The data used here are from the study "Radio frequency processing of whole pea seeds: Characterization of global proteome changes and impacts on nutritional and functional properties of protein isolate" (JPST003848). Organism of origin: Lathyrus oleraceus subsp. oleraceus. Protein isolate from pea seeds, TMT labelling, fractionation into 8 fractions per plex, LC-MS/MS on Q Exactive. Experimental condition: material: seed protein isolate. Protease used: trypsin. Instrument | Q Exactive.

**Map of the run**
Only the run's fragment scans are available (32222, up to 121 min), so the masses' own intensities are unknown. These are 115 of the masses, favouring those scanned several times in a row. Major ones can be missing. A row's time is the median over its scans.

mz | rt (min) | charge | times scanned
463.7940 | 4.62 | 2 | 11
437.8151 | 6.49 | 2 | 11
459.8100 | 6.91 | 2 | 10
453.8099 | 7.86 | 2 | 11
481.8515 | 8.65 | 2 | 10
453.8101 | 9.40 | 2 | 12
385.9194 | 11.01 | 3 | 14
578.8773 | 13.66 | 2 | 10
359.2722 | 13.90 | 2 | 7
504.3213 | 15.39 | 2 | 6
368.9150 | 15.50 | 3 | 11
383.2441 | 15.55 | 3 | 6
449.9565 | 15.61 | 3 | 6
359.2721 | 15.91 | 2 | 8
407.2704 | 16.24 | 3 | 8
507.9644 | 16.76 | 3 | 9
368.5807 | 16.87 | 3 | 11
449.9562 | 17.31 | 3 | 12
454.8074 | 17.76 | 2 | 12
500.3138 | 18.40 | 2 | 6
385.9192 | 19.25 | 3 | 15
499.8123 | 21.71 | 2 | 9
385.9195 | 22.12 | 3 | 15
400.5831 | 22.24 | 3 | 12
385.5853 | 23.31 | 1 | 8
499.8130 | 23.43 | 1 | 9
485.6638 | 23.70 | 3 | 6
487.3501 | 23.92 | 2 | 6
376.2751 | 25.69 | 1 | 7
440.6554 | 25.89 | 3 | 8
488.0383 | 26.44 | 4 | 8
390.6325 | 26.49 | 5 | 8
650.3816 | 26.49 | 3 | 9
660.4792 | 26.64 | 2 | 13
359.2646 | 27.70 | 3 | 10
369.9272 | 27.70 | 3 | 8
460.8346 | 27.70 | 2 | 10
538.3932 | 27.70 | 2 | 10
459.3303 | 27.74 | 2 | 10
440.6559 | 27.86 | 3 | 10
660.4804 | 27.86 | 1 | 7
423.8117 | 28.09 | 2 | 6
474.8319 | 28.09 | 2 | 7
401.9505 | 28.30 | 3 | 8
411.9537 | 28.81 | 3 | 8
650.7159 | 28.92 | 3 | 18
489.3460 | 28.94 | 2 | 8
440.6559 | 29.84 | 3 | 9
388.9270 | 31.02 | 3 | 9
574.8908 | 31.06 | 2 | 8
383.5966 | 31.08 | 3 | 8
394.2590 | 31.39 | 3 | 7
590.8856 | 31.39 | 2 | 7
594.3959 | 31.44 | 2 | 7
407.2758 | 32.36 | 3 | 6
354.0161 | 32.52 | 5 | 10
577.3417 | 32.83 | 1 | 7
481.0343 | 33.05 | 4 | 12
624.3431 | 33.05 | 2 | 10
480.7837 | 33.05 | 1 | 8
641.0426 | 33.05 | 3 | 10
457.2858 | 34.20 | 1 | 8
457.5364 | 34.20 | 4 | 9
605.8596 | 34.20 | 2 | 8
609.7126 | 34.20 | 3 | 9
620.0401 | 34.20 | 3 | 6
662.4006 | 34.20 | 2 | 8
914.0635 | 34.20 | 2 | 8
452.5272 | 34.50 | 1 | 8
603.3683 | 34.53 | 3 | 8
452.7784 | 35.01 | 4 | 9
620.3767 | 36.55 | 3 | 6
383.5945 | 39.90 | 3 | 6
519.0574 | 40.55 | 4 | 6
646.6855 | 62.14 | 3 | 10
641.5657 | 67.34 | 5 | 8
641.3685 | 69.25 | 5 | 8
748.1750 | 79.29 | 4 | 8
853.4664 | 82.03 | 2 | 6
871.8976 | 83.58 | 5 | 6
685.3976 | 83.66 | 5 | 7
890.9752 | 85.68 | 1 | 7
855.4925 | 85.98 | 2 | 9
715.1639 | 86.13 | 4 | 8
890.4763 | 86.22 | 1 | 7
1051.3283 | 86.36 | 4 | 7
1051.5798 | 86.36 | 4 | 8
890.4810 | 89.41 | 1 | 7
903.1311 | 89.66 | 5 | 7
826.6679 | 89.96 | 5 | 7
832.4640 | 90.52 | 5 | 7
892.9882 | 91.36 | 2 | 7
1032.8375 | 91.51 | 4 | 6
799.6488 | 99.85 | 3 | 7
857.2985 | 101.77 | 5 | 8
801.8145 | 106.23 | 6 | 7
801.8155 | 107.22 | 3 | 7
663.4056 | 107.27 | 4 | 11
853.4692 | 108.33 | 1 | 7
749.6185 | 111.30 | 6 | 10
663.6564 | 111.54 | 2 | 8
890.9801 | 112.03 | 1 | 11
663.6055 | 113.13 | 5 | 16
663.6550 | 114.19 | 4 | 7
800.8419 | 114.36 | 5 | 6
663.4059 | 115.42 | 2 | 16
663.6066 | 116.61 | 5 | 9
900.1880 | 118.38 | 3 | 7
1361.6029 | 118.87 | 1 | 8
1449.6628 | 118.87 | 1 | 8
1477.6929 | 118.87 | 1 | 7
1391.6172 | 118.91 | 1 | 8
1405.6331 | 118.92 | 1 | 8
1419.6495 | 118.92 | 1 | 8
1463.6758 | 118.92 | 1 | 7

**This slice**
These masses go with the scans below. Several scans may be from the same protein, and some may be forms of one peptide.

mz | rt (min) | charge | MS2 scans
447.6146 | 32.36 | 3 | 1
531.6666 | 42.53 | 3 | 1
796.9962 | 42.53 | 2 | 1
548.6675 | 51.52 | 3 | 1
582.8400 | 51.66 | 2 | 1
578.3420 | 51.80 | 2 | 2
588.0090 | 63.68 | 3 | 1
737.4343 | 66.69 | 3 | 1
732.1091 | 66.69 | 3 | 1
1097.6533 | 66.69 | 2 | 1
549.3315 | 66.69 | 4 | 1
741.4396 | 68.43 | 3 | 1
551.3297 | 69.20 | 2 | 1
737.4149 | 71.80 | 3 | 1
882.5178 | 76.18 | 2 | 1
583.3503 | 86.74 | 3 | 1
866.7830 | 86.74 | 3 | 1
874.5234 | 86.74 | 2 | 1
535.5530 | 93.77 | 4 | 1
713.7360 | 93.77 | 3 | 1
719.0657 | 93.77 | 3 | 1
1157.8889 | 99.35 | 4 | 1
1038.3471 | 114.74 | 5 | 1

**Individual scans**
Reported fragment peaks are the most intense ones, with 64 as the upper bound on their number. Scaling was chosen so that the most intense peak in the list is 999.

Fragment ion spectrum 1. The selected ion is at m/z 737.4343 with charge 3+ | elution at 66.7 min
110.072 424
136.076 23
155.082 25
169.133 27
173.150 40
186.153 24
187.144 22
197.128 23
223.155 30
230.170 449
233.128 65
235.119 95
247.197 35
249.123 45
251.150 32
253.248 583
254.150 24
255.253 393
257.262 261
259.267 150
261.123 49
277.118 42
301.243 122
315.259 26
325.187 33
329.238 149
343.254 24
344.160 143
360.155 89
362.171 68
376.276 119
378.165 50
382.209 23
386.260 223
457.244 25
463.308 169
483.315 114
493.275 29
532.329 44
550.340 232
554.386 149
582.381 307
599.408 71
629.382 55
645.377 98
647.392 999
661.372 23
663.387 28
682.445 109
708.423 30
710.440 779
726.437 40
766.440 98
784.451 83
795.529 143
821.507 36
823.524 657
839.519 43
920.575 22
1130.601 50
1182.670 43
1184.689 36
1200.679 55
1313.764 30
Annotated peaks:
110.072 immonium H
136.076 immonium Y
155.082 internal GP
169.133 internal PV-CO
197.128 internal PV
223.155 y2-H2O++
230.170 whole tag
235.119 internal HP
249.123 internal P(+15.99)Y-CO
251.150 internal LH
254.150 internal GPV
277.118 internal P(+15.99)Y
301.243 a1
325.187 internal PVQ
329.238 b1
360.155 internal P(+15.99)YT-H2O
376.276 y1
378.165 internal P(+15.99)YT
382.209 internal GPVQ
386.260 b2
463.308 y2
483.315 b3
532.329 y3-H2O
550.340 y3
554.386 a4
582.381 b4
629.382 y4-H2O
647.392 y4
682.445 a5
710.440 b5
766.440 y5-H2O
784.451 y5
795.529 a6
823.524 b6
1182.670 b9-H2O
1200.679 b9
1313.764 b10
Ranked matches: {"(+229.16)-VGPVQLP(+15.99)YTLLHPSSK(+229.16)": 0.55}

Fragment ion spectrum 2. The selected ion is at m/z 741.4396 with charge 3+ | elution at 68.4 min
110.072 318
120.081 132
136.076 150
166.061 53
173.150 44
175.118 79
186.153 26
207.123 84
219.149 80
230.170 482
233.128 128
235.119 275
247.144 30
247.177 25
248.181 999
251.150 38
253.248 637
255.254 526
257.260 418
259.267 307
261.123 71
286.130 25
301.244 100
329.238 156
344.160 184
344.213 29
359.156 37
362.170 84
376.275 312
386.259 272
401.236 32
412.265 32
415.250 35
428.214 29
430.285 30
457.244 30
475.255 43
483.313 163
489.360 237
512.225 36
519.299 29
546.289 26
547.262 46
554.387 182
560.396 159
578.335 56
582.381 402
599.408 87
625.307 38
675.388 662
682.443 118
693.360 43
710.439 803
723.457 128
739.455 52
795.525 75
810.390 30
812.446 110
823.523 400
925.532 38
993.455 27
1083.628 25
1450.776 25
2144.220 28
Annotated peaks:
110.072 immonium H
136.076 immonium Y
230.170 whole tag
301.244 a1
329.238 b1
344.160 internal PYT-H2O
362.170 internal PYT
376.275 y1
386.259 b2
475.255 internal LPYT
483.313 b3
554.387 a4
578.335 y3
582.381 b4
675.388 y4
682.443 a5
710.439 b5
795.525 a6
812.446 y5
823.523 b6
925.532 y6
Ranked matches: {"(+229.16)-VGPVQLPYTLLHPS(+27.99)SK(+229.16)": 0.45, "(+229.16)-VGPVQLPYTLLHPSS(+27.99)K(+229.16)": 0.40}
Positional isomers that this scan does not fully resolve.

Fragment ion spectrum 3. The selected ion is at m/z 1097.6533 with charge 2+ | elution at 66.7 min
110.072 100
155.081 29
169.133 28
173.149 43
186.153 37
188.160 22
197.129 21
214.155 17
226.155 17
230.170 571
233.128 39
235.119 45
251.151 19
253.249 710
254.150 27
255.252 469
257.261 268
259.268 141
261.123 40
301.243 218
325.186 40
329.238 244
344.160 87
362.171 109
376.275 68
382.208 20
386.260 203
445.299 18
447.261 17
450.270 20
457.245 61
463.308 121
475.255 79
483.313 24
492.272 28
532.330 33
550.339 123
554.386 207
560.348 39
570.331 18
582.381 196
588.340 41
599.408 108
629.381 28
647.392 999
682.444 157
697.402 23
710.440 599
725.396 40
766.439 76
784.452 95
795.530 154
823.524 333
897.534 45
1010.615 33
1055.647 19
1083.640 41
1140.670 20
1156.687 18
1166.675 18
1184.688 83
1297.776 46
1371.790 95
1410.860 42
Annotated peaks:
110.072 immonium H
155.081 internal GP
169.133 internal PV-CO
197.129 internal PV
230.170 whole tag
233.128 internal PY-CO
235.119 internal HP
251.151 internal LH
254.150 internal GPV
261.123 internal PY
301.243 a1
325.186 internal PVQ
329.238 b1
344.160 internal PYT-H2O
362.171 internal PYT
376.275 y1
382.208 internal GPVQ
386.260 b2
445.299 y2-H2O
463.308 y2
475.255 internal LPYT
483.313 b3
532.330 y3-H2O
550.339 y3
554.386 a4
582.381 b4
588.340 internal PYTLL
629.381 y4-H2O
647.392 y4
682.444 a5
710.440 b5
725.396 internal PYTLLH
766.439 y5-H2O
784.452 y5
795.530 a6
823.524 b6
897.534 y6
1010.615 y7
1055.647 a8
1083.640 b8
1156.687 a9
1166.675 b9-H2O
1184.688 b9
1297.776 b10
1371.790 y10
1410.860 b11
Ranked matches: {"(+229.16)-VGPVQLPYTLLHPSSK(+229.16)": 0.99}

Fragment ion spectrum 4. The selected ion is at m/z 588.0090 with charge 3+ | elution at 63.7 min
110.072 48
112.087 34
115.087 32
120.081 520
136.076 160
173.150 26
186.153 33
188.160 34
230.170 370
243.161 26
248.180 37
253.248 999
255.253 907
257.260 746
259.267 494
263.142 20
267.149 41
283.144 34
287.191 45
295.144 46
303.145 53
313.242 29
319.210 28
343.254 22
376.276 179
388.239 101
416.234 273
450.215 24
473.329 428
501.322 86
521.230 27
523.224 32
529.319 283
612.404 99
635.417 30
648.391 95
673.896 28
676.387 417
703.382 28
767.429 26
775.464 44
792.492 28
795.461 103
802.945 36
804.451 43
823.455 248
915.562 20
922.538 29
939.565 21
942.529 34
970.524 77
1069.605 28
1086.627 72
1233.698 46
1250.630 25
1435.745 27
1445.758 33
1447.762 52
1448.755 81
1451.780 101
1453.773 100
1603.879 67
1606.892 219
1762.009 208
Annotated peaks:
112.087 immonium R-NH3
120.081 immonium F
136.076 immonium Y
230.170 whole tag
287.191 b1
376.276 y1
388.239 a2
416.234 b2
473.329 y2
501.322 a3
529.319 b3
612.404 y3-NH3
648.391 a4
673.896 y8++
676.387 b4
775.464 y4-NH3
792.492 y4
795.461 a5
823.455 b5
922.538 y5-NH3
939.565 y5
942.529 a6
970.524 b6
1069.605 y6-NH3
1086.627 y6
1233.698 y7
1762.009 parent
Ranked matches: {"(+229.16)-GEIFFFYRPK(+229.16)": 0.99}

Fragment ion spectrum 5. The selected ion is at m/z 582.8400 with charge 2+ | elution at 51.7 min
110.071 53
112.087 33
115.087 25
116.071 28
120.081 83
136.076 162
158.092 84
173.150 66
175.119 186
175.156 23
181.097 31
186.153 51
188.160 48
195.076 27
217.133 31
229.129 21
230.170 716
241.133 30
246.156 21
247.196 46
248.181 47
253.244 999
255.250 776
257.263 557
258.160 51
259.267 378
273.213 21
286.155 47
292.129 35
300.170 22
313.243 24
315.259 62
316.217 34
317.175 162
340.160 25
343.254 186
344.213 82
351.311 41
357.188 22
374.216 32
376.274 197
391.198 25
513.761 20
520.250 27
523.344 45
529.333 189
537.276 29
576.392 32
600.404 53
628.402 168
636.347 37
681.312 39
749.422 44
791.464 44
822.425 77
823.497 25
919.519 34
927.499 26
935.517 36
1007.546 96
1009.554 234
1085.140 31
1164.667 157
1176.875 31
Annotated peaks:
112.087 immonium R-NH3
136.076 immonium Y
158.092 y1-NH3
175.119 y1
229.129 y2-NH3
230.170 whole tag
246.156 y2
315.259 a1
343.254 b1
357.188 y3-NH3
374.216 y3
391.198 internal VYQ
520.250 y4-NH3
529.333 b2
537.276 y4
600.404 a3
628.402 b3
636.347 y5
791.464 b4
822.425 y6
919.519 b5
1164.667 parent
Ranked matches: {"(+229.16)-LWVYQAR": 0.99}

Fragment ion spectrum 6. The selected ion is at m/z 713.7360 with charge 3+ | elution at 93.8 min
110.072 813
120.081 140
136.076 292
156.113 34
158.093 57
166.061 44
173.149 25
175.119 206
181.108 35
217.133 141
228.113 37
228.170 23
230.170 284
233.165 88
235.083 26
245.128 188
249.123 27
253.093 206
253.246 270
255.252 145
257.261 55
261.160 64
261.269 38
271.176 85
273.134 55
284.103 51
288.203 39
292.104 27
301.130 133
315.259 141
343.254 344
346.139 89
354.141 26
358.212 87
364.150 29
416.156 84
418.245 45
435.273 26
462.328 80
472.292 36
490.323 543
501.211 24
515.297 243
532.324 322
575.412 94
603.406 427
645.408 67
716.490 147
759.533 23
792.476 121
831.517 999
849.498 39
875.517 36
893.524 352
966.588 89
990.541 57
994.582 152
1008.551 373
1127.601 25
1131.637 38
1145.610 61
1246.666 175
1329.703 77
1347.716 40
Annotated peaks:
110.072 immonium H
120.081 immonium F
136.076 immonium Y
158.093 y1-NH3
175.119 y1
217.133 internal PF-CO
230.170 whole tag
233.165 internal FI-CO
245.128 internal PF
249.123 internal TF
253.093 internal HD
261.160 internal FI
271.176 y2-NH3
273.134 internal YH-CO
288.203 y2
301.130 internal YH
315.259 a1
343.254 b1
346.139 internal DTF-H2O
354.141 internal HDT
358.212 internal FIP
364.150 internal DTF
416.156 internal DYH
418.245 y3-NH3
435.273 y3
462.328 a2
490.323 b2
501.211 internal HDTF
515.297 y4-NH3
532.324 y4
575.412 a3
603.406 b3
645.408 y5
716.490 b4
792.476 y6
831.517 b5
875.517 y7-H2O
893.524 y7
966.588 a6
990.541 y8-H2O
994.582 b6
1008.551 y8
1127.601 y9-H2O
1131.637 b7
1145.610 y9
1246.666 b8
1329.703 b9-H2O
1347.716 b9
Ranked matches: {"(+229.16)-LFILDYHDTFIPFLR": 0.99}

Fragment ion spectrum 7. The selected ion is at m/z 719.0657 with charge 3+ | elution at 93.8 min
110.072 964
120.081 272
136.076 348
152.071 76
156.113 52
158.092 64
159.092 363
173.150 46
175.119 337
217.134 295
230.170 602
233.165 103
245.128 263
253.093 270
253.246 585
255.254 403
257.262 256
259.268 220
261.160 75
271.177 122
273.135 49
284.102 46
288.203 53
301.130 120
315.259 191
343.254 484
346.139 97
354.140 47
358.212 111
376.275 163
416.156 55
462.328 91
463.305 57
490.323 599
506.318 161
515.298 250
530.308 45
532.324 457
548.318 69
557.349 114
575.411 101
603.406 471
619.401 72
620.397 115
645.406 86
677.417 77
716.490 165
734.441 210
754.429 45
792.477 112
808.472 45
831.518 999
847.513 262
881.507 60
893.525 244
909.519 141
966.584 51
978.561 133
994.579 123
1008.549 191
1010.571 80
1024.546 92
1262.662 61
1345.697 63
Annotated peaks: no assignments
Ranked matches: unknown

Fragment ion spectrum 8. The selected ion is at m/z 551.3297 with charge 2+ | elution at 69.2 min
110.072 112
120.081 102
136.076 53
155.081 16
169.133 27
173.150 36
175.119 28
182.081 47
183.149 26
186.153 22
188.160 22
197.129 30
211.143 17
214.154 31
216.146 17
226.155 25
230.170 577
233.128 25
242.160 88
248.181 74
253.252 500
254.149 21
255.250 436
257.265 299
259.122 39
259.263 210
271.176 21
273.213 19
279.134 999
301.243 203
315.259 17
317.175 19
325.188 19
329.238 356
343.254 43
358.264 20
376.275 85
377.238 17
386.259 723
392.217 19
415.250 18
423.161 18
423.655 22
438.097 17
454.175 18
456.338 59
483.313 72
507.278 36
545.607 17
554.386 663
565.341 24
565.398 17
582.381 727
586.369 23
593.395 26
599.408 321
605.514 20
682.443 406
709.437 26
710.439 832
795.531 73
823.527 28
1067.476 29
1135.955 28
Compared with scan 3, this peptide measures about 1092.65 Da lighter. Shared peaks include scan 3's b1, b2, b3, b4, b5 and b6.
Annotated peaks:
136.076 immonium Y
155.081 internal GP
169.133 internal PV-CO
182.081 y1
183.149 internal LP-CO
197.129 internal PV
211.143 internal LP
230.170 whole tag
254.149 internal GPV
279.134 y2
301.243 a1
325.188 internal PVQ
329.238 b1
358.264 a2
386.259 b2
392.217 y3
483.313 b3
554.386 a4
582.381 b4
682.443 a5
710.439 b5
795.531 a6
823.527 b6
Ranked matches: {"(+229.16)-VGPVQLPY": 0.99}

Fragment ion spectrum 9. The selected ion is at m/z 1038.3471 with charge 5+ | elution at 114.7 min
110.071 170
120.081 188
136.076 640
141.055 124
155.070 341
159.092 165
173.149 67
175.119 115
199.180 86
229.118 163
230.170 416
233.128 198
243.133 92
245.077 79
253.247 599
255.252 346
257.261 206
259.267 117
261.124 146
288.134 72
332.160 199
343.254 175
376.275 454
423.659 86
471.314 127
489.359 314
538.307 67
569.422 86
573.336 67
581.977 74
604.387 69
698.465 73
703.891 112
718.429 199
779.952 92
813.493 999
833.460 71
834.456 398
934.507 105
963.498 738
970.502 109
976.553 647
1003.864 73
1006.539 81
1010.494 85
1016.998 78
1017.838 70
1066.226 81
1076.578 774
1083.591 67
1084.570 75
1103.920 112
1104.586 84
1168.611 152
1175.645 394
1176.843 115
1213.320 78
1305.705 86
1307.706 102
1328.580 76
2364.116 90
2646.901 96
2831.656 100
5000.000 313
Annotated peaks:
136.076 immonium Y
159.092 immonium W
230.170 whole tag
332.160 internal PYA
343.254 b1
376.275 y1
489.359 y2
569.422 b3
604.387 y3
698.465 b4
718.429 y4
813.493 b5
833.460 y5
934.507 y6
976.553 b6
1010.494 y15-NH3++
1084.570 y23+++
1168.611 y8
1307.706 b9
Ranked matches: {"(+229.16)-LLIEDYPYAVDGLEIWTAIK(+229.16)TWVQDYVSLYYATDNDIK(+229.16) picked at isotope +3": 0.60, "(+229.16)-LLIEDYPYAVDGLEIWTAIK(+229.16)TWVQ(+0.98)DYVSLYYATDNDIK(+229.16) picked at isotope +2": 0.30}
Deamidation and a 13C precursor both add about 1 Da.

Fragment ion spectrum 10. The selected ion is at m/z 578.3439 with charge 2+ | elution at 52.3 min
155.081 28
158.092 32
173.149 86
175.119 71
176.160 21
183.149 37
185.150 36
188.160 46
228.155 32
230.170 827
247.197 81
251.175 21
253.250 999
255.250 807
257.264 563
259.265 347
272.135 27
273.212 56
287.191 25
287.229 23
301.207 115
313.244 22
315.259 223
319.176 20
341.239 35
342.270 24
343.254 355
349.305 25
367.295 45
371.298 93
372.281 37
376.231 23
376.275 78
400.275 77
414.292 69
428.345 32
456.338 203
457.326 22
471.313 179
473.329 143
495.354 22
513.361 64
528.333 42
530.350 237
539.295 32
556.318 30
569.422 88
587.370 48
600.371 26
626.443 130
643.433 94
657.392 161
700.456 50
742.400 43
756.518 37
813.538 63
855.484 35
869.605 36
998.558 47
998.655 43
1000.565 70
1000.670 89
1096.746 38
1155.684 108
Annotated peaks:
158.092 y1-NH3
175.119 y1
230.170 whole tag
272.135 y2-NH3
273.212 a1
301.207 b1
414.292 b2
539.295 y5-NH3
556.318 y5
600.371 b3
657.392 b4
742.400 y6
855.484 y7
1155.684 parent
Ranked matches: {"(+229.16)-AIWGPLNR": 0.90}

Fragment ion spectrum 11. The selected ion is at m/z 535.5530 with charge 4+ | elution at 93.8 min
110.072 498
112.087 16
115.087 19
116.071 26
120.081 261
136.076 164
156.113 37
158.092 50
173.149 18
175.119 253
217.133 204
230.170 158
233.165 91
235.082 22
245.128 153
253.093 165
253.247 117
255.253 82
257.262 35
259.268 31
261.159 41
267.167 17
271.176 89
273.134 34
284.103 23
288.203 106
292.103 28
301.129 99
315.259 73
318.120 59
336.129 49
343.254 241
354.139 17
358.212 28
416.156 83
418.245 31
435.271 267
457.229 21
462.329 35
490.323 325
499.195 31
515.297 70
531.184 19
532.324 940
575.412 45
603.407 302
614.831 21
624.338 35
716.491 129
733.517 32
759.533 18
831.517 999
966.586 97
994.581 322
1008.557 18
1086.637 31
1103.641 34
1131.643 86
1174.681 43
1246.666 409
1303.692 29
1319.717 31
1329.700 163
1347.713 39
Same neutral mass as scan 6, in a different charge state and at about the same time. Shared peaks include that scan's b7, b8, b9, y1, y2, y3, y4 and y8.
Annotated peaks:
110.072 immonium H
112.087 immonium R-NH3
120.081 immonium F
136.076 immonium Y
158.092 y1-NH3
175.119 y1
217.133 internal PF-CO
230.170 whole tag
233.165 internal FI-CO
245.128 internal PF
253.093 internal HD
261.159 internal FI
271.176 y2-NH3
273.134 internal YH-CO
288.203 y2
301.129 internal YH
315.259 a1
336.129 internal HDT-H2O
343.254 b1
354.139 internal HDT
358.212 internal FIP
416.156 internal DYH
418.245 y3-NH3
435.271 y3
462.329 a2
490.323 b2
515.297 y4-NH3
531.184 internal DYHD
532.324 y4
575.412 a3
603.407 b3
614.831 b8-H2O++
716.491 b4
831.517 b5
966.586 a6
994.581 b6
1008.557 y8
1103.641 a7
1131.643 b7
1246.666 b8
1319.717 a9
1329.700 b9-H2O
1347.713 b9
Ranked matches: {"(+229.16)-LFILDYHDTFIPFLR": 0.99}

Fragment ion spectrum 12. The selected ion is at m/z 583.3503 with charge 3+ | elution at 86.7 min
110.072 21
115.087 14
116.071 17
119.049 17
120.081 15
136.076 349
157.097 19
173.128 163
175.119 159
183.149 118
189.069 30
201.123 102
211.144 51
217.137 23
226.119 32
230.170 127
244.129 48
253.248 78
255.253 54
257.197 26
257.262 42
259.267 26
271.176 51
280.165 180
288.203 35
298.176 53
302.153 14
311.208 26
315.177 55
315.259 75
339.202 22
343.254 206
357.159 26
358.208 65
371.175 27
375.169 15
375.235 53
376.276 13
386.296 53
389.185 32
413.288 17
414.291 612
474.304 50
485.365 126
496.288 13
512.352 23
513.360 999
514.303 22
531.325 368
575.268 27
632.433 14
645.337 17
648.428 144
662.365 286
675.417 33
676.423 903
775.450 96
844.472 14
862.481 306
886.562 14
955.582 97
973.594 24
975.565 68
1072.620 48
Annotated peaks:
136.076 immonium Y
157.097 internal GV
173.128 internal LS-CO
175.119 y1
183.149 internal PL-CO
189.069 internal MG
201.123 internal LS
211.144 internal PL
226.119 internal GVS-H2O
230.170 whole tag
244.129 internal GVS
271.176 y2-NH3
280.165 internal PLS-H2O
288.203 y2
298.176 internal PLS
302.153 internal LMG
315.259 a1
343.254 b1
358.208 y3-NH3
375.169 internal MGVS
375.235 y3
386.296 a2
389.185 internal SLMG
414.291 b2
474.304 y4
485.365 a3
513.360 b3
514.303 y5-NH3
531.325 y5
645.337 y6-NH3
648.428 a4
662.365 y6
676.423 b4
775.450 y7
844.472 y8-H2O
862.481 y8
886.562 b6
955.582 b7-H2O
973.594 b7
975.565 y9
1072.620 y10
Ranked matches: {"(+229.16)-LAVYPLSLMGVSIR": 0.99}

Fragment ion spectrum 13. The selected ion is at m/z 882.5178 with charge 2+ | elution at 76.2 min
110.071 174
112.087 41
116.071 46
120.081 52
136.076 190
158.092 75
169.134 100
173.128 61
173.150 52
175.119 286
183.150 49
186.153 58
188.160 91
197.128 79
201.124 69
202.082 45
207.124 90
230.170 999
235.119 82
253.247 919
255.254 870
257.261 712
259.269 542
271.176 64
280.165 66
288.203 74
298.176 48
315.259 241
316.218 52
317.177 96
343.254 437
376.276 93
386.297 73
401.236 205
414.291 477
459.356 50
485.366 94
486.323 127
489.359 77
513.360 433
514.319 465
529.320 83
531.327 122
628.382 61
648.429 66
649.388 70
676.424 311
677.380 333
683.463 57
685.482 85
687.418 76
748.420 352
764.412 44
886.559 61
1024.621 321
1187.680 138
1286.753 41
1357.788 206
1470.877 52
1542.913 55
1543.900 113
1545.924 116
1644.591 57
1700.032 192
Relative to scan 12, the neutral mass is about 15.99 Da heavier. Recurring here: that scan's b1, b2, b3, b4, b6, y1, y2 and y5.
Annotated peaks:
112.087 immonium R-NH3
136.076 immonium Y
158.092 y1-NH3
175.119 y1
230.170 whole tag
271.176 y2-NH3
280.165 internal PLS-H2O
288.203 y2
298.176 internal PLS
315.259 a1
343.254 b1
386.297 a2
414.291 b2
485.366 a3
513.360 b3
531.327 y5
648.429 a4
676.424 b4
886.559 b6
1024.621 y10-CH4SO
1187.680 y11-CH4SO
1286.753 y12-CH4SO
1357.788 y13-CH4SO
Ranked matches: {"(+229.16)-LAVYPLSLM(+15.99)GVSIR": 0.99}

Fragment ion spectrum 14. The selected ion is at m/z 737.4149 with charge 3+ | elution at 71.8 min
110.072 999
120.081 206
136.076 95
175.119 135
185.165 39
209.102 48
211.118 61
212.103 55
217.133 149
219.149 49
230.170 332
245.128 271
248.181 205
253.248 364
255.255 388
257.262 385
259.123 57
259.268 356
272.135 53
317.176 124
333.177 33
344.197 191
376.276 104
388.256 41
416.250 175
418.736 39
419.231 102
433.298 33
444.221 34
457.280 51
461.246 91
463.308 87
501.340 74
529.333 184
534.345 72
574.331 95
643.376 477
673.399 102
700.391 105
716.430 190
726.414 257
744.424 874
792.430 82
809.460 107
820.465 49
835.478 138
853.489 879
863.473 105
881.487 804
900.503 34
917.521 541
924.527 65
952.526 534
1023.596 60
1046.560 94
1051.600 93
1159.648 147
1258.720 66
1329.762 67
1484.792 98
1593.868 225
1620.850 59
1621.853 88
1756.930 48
Annotated peaks:
110.072 immonium H
120.081 immonium F
175.119 y1
209.102 internal HA
217.133 internal PF-CO
230.170 whole tag
245.128 internal PF
272.135 y2-NH3
344.197 internal PFV
388.256 a1
416.250 b1
444.221 y4-NH3
457.280 internal PFVI
461.246 y4
501.340 a2
529.333 b2
574.331 y5
643.376 b3
673.399 y6
716.430 a4
726.414 b4-H2O
744.424 b4
820.465 y7
853.489 a5
863.473 b5-H2O
881.487 b5
900.503 y8-NH3
917.521 y8
924.527 a6
952.526 b6
1023.596 a7
1046.560 y9
1051.600 b7
1159.648 y10
1258.720 y11
1329.762 y12
Ranked matches: {"(+229.16)-WLNTHAVIEPFVIATNR": 0.99}

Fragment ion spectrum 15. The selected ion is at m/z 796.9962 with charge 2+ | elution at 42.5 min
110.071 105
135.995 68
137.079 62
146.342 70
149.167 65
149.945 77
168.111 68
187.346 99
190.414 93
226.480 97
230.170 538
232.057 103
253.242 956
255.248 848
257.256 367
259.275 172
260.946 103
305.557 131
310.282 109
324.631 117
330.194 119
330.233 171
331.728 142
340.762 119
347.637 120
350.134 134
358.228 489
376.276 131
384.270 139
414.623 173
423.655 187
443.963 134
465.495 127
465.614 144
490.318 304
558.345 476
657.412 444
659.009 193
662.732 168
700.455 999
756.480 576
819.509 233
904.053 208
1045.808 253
Annotated peaks:
110.071 immonium H
230.170 whole tag
330.233 a1
358.228 b1
376.276 y1
490.318 y2
558.345 b3
657.412 b4
700.455 y4
756.480 b5
Ranked matches: {"(+229.16)-QLSVVHPINK(+229.16)": 0.99}

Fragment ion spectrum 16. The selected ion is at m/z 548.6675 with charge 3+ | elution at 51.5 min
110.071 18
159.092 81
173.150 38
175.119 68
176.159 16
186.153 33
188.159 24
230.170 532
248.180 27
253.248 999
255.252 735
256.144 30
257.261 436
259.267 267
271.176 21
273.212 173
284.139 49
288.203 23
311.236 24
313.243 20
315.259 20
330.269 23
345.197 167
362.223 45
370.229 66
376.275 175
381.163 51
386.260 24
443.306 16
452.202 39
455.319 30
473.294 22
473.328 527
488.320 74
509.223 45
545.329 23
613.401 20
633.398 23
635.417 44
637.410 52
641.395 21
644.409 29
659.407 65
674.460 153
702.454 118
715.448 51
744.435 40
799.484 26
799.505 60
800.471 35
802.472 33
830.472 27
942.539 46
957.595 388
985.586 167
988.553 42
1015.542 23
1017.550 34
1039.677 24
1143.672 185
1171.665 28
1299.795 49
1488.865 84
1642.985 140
Annotated peaks:
159.092 immonium W
230.170 whole tag
345.197 b1
376.275 y1
455.319 y2-H2O
473.328 y2
641.395 y3-H2O
659.407 y3
674.460 a2
702.454 b2
799.505 b3
942.539 y5
957.595 a4
985.586 b4
1143.672 a5
1171.665 b5
1299.795 y6
Ranked matches: {"(+229.16)-DK(+229.16)PWWPK(+229.16)": 0.99}

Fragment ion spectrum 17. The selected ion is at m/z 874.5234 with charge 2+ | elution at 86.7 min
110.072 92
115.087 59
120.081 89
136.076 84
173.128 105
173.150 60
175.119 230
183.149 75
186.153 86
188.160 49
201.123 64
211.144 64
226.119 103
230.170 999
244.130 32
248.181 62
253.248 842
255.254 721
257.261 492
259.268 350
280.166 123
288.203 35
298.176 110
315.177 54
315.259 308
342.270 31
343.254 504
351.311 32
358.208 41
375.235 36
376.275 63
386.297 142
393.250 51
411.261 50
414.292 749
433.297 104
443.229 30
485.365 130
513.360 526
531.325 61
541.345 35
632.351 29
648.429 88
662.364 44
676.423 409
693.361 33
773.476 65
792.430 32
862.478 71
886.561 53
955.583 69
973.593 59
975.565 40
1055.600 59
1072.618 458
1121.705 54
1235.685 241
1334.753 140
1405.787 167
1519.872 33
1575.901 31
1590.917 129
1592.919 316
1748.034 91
The same neutral mass as scan 12, in a different charge state and at about the same time. Shared peaks include that scan's y1, y2, y3, y5, y6, y8, y9 and y10.
Annotated peaks:
136.076 immonium Y
173.128 internal LS-CO
175.119 y1
183.149 internal PL-CO
201.123 internal LS
211.144 internal PL
226.119 internal GVS-H2O
230.170 whole tag
244.130 internal GVS
280.166 internal PLS-H2O
288.203 y2
298.176 internal PLS
315.259 a1
343.254 b1
358.208 y3-NH3
375.235 y3
386.297 a2
411.261 internal PLSL
414.292 b2
485.365 a3
513.360 b3
531.325 y5
648.429 a4
662.364 y6
676.423 b4
773.476 b5
862.478 y8
886.561 b6
955.583 b7-H2O
973.593 b7
975.565 y9
1055.600 y10-NH3
1072.618 y10
1235.685 y11
1334.753 y12
1405.787 y13
1748.034 parent
Ranked matches: {"(+229.16)-LAVYPLSLMGVSIR": 0.99}

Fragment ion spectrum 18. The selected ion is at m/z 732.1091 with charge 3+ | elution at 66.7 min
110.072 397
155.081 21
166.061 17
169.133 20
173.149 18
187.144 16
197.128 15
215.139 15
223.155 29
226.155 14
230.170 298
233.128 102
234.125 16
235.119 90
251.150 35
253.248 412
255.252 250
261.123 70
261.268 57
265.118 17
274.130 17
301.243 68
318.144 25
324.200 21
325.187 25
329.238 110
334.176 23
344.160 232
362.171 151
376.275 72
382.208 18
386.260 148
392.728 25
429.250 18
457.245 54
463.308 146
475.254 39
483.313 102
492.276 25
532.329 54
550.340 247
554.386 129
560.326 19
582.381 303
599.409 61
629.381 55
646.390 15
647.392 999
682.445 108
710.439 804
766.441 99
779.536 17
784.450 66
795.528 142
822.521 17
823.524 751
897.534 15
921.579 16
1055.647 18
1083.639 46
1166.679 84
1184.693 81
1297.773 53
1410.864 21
The same neutral mass as scan 3, in a different charge state and at about the same time. The peaks in common include that scan's b10, b11, y1, y2, y3, y4, y5 and y6.
Annotated peaks:
110.072 immonium H
155.081 internal GP
169.133 internal PV-CO
187.144 internal TL-CO
197.128 internal PV
215.139 internal TL
223.155 y2-H2O++
230.170 whole tag
233.128 internal PY-CO
235.119 internal HP
251.150 internal LH
261.123 internal PY
265.118 internal YT
301.243 a1
324.200 y4++
325.187 internal PVQ
329.238 b1
344.160 internal PYT-H2O
362.171 internal PYT
376.275 y1
382.208 internal GPVQ
386.260 b2
392.728 y5++
463.308 y2
475.254 internal LPYT
483.313 b3
532.329 y3-H2O
550.340 y3
554.386 a4
582.381 b4
629.381 y4-H2O
647.392 y4
682.445 a5
710.439 b5
766.441 y5-H2O
784.450 y5
795.528 a6
823.524 b6
897.534 y6
1055.647 a8
1083.639 b8
1166.679 b9-H2O
1184.693 b9
1297.773 b10
1410.864 b11
Ranked matches: {"(+229.16)-VGPVQLPYTLLHPSSK(+229.16)": 0.99}

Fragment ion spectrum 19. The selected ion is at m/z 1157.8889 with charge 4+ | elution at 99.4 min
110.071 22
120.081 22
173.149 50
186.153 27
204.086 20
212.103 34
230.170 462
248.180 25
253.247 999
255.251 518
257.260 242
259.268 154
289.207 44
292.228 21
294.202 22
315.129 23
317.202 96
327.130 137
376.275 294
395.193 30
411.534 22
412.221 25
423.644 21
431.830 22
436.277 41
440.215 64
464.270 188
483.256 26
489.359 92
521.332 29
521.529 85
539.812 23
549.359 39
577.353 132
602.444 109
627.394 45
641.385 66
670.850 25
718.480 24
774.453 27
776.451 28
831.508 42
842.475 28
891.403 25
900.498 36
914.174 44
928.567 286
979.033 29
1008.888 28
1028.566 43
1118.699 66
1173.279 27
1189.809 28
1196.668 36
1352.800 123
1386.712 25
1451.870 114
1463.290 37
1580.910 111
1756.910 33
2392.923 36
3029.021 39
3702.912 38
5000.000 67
Annotated peaks:
120.081 immonium F
230.170 whole tag
289.207 a1
315.129 internal DQA
317.202 b1
327.130 internal PND
376.275 y1
436.277 a2
440.215 internal LPND
464.270 b2
489.359 y2
521.332 y7++
549.359 a3
577.353 b3
602.444 y3
641.385 b7++
776.451 internal PSK(+229.16)YA
831.508 y5
928.567 y6
979.033 b14++
1008.888 b20+++
1028.566 b15++
1118.699 b6
1196.668 y16-NH3++
1352.800 b8
1451.870 b9
1463.290 b19++
1580.910 b10
Ranked matches: {"(+229.16)-SFLPSK(+229.16)YAVEMSSAVYK(+229.16)YWVFTDQALPNDLIK(+229.16) picked at isotope +1": 0.90, "(+229.16)-SFLPSK(+229.16)YAVEMSSAVYK(+229.16)YWVFTDQ(+0.98)ALPNDLIK(+229.16)": 0.05}
Deamidation and a 13C precursor both add about 1 Da.

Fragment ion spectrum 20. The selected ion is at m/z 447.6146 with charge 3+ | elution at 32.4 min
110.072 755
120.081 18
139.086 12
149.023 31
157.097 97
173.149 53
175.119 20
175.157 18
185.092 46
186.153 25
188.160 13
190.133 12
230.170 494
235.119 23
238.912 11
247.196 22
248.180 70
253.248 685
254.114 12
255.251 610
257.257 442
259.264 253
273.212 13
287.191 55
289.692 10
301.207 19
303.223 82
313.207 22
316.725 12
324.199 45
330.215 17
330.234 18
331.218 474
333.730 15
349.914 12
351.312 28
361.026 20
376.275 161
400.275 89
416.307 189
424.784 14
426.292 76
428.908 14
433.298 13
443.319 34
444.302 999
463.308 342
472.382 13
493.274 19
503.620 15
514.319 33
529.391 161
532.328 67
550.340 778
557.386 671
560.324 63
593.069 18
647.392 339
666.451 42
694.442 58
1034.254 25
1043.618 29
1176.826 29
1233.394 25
Compared with scan 3, the neutral mass is about 853.47 Da lighter. The peaks in common include that scan's y1, y2, y3 and y4. Moved by the same mass: scan 3's b9 to 331.218 (b1 here), b10 to 444.302 (b2 here), b11 to 557.386 (b3 here).
Annotated peaks:
110.072 immonium H
157.097 internal PS-CO
185.092 internal PS
230.170 whole tag
235.119 internal HP
303.223 a1
324.199 y4++
331.218 b1
376.275 y1
416.307 a2
426.292 b2-H2O
444.302 b2
463.308 y2
529.391 a3
532.328 y3-H2O
550.340 y3
557.386 b3
647.392 y4
666.451 a4
694.442 b4
Ranked matches: {"(+229.16)-TLLHPSSK(+229.16)": 0.99}

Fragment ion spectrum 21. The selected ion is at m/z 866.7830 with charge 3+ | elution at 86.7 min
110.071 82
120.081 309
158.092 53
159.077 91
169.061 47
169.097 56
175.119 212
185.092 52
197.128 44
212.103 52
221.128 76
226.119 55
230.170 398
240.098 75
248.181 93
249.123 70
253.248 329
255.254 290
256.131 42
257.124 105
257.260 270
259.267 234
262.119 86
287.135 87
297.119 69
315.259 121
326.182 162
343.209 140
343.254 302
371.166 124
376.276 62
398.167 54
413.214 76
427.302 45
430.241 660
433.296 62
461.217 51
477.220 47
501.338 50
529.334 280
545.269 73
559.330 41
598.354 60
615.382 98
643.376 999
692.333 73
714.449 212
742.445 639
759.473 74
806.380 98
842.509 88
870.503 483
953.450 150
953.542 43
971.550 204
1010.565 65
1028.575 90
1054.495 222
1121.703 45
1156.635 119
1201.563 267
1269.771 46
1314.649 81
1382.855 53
Annotated peaks:
120.081 immonium F
158.092 y1-NH3
159.077 internal TG
169.097 internal PA
175.119 y1
185.092 internal SP
221.128 internal FT-CO
230.170 whole tag
249.123 internal FT
256.131 internal SPA
257.124 internal QQ
262.119 internal FN
287.135 internal QTG
315.259 a1
326.182 y3-NH3
343.209 y3
343.254 b1
413.214 y4-NH3
430.241 y4
501.338 a2
529.334 b2
545.269 y5
615.382 a3
643.376 b3
692.333 y6
714.449 a4
742.445 b4
806.380 y7
842.509 a5
870.503 b5
953.450 y8
953.542 b6-H2O
971.550 b6
1010.565 b7-H2O
1028.575 b7
1054.495 y9
1156.635 b8
1201.563 y10
1314.649 y11
Ranked matches: {"(+229.16)-LWNVQTGQQLFTFNFDSPAR": 0.99}

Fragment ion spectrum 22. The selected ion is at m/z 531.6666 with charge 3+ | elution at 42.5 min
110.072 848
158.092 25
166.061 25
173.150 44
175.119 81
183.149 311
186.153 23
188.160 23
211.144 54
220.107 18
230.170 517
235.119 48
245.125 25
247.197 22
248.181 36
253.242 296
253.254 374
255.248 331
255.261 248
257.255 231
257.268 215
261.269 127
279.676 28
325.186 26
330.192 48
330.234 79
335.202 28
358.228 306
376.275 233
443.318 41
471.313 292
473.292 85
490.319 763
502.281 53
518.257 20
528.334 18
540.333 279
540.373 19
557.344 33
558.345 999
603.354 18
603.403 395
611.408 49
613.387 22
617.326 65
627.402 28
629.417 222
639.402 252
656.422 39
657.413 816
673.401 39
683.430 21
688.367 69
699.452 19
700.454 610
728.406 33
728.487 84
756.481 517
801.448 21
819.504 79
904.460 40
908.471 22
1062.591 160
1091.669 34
The same neutral mass as scan 15, at another charge and at about the same time. Shared peaks include scan 15's b1, b3, b4, b5, y1, y2 and y4.
Annotated peaks:
110.072 immonium H
183.149 internal PI-CO
211.144 internal PI
230.170 whole tag
235.119 internal HP
325.186 internal PIN
330.234 a1
358.228 b1
376.275 y1
443.318 a2
471.313 b2
473.292 y2-NH3
490.319 y2
540.333 b3-H2O
558.345 b3
603.403 y3
629.417 a4
639.402 b4-H2O
657.413 b4
683.430 y4-NH3
700.454 y4
728.487 a5
756.481 b5
Ranked matches: {"(+229.16)-QLSVVHPINK(+229.16)": 0.99}

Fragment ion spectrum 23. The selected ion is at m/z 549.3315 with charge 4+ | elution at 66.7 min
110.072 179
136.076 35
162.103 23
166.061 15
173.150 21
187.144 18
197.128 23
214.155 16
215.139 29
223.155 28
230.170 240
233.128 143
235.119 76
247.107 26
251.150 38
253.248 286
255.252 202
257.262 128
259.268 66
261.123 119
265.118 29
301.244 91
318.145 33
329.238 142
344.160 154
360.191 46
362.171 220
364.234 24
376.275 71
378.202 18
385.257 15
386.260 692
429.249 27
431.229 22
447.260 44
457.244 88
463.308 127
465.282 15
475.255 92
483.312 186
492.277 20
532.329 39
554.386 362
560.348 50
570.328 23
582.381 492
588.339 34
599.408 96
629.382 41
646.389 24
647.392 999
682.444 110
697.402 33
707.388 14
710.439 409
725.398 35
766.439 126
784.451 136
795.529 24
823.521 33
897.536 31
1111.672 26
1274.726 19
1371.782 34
The same neutral mass as scan 3, in a different charge state and at about the same time. Recurring here: scan 3's b5, b6, y1, y2, y4, y5, y6 and y10.
Annotated peaks:
110.072 immonium H
136.076 immonium Y
187.144 internal TL-CO
197.128 internal PV
215.139 internal TL
223.155 y2-H2O++
230.170 whole tag
233.128 internal PY-CO
235.119 internal HP
247.107 internal YT-H2O
251.150 internal LH
261.123 internal PY
265.118 internal YT
301.244 a1
329.238 b1
344.160 internal PYT-H2O
360.191 internal YTL-H2O
362.171 internal PYT
364.234 internal LLH
376.275 y1
378.202 internal YTL
386.260 b2
463.308 y2
465.282 internal TLLH
475.255 internal LPYT
483.312 b3
532.329 y3-H2O
554.386 a4
582.381 b4
588.339 internal PYTLL
629.382 y4-H2O
647.392 y4
682.444 a5
710.439 b5
725.398 internal PYTLLH
766.439 y5-H2O
784.451 y5
795.529 a6
823.521 b6
897.536 y6
1111.672 y8
1274.726 y9
1371.782 y10
Ranked matches: {"(+229.16)-VGPVQLPYTLLHPSSK(+229.16)": 0.99}

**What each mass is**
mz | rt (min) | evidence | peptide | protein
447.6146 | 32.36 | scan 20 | (+229.16)-TLLHPSSK(+229.16) | LOX1.2
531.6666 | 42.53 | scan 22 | (+229.16)-QLSVVHPINK(+229.16) | LOX1.2
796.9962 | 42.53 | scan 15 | (+229.16)-QLSVVHPINK(+229.16) | LOX1.2
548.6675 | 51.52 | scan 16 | (+229.16)-DK(+229.16)PWWPK(+229.16) | LOX1.2
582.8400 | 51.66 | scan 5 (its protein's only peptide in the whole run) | (+229.16)-LWVYQAR | Elongation factor EFG domain-containing protein (A0A9D4VVV5) (rests on one peptide)
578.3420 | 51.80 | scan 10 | (+229.16)-AIWGPLNR | Eukaryotic translation initiation factor 3 subunit I (A0A9D5GUM0)
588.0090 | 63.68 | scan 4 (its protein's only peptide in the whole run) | (+229.16)-GEIFFFYRPK(+229.16) | Uncharacterized protein (A0A9D4X7D9) (rests on one peptide)
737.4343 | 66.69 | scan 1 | (+229.16)-VGPVQLP(+15.99)YTLLHPSSK(+229.16) (uncertain) | LOX1.2, if the peptide is right
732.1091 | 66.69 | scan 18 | (+229.16)-VGPVQLPYTLLHPSSK(+229.16) | LOX1.2
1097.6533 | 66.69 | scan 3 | (+229.16)-VGPVQLPYTLLHPSSK(+229.16) | LOX1.2
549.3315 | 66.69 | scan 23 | (+229.16)-VGPVQLPYTLLHPSSK(+229.16) | LOX1.2
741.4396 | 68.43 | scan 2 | (+229.16)-VGPVQLPYTLLHPS(+27.99)SK(+229.16) (site uncertain) | LOX1.2
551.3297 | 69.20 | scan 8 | (+229.16)-VGPVQLPY | LOX1.2
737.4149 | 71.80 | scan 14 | (+229.16)-WLNTHAVIEPFVIATNR | LOX1.2
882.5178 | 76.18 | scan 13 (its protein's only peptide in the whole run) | (+229.16)-LAVYPLSLM(+15.99)GVSIR | Isocitrate lyase (A0A9D4Y472) (rests on one peptide)
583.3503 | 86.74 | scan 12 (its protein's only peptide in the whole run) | (+229.16)-LAVYPLSLMGVSIR | Isocitrate lyase (A0A9D4Y472) (rests on one peptide)
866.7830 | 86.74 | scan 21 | (+229.16)-LWNVQTGQQLFTFNFDSPAR | Eukaryotic translation initiation factor 3 subunit I (A0A9D5GUM0)
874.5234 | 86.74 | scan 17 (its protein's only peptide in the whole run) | (+229.16)-LAVYPLSLMGVSIR | Isocitrate lyase (A0A9D4Y472) (rests on one peptide)
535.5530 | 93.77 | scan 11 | (+229.16)-LFILDYHDTFIPFLR | LOX1.2
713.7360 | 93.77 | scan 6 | (+229.16)-LFILDYHDTFIPFLR | LOX1.2
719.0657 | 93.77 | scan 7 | unknown | -
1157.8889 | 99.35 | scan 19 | (+229.16)-SFLPSK(+229.16)YAVEMSSAVYK(+229.16)YWVFTDQALPNDLIK(+229.16) picked at isotope +1 | LOX1.2
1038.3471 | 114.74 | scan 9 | (+229.16)-LLIEDYPYAVDGLEIWTAIK(+229.16)TWVQDYVSLYYATDNDIK(+229.16) picked at isotope +3 (uncertain) | LOX1.2

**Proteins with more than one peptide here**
- Scans 2, 3, 6, 8, 9, 11, 14, 15, 16, 18, 19, 20, 22 and 23: 9 peptides of Seed linoleate 9S-lipoxygenase-2 (LOX1.2, P14856). These scans cover residues 430-444, 525-551, 582-613, 629-666, 688-694 and 835-850 of its 864 residues. Scan 1 may belong here too.
- Scans 10 and 21: 2 peptides of Eukaryotic translation initiation factor 3 subunit I (KIW84_011394, A0A9D5GUM0). These scans cover residues 78-97 and 152-159 of its 326 residues.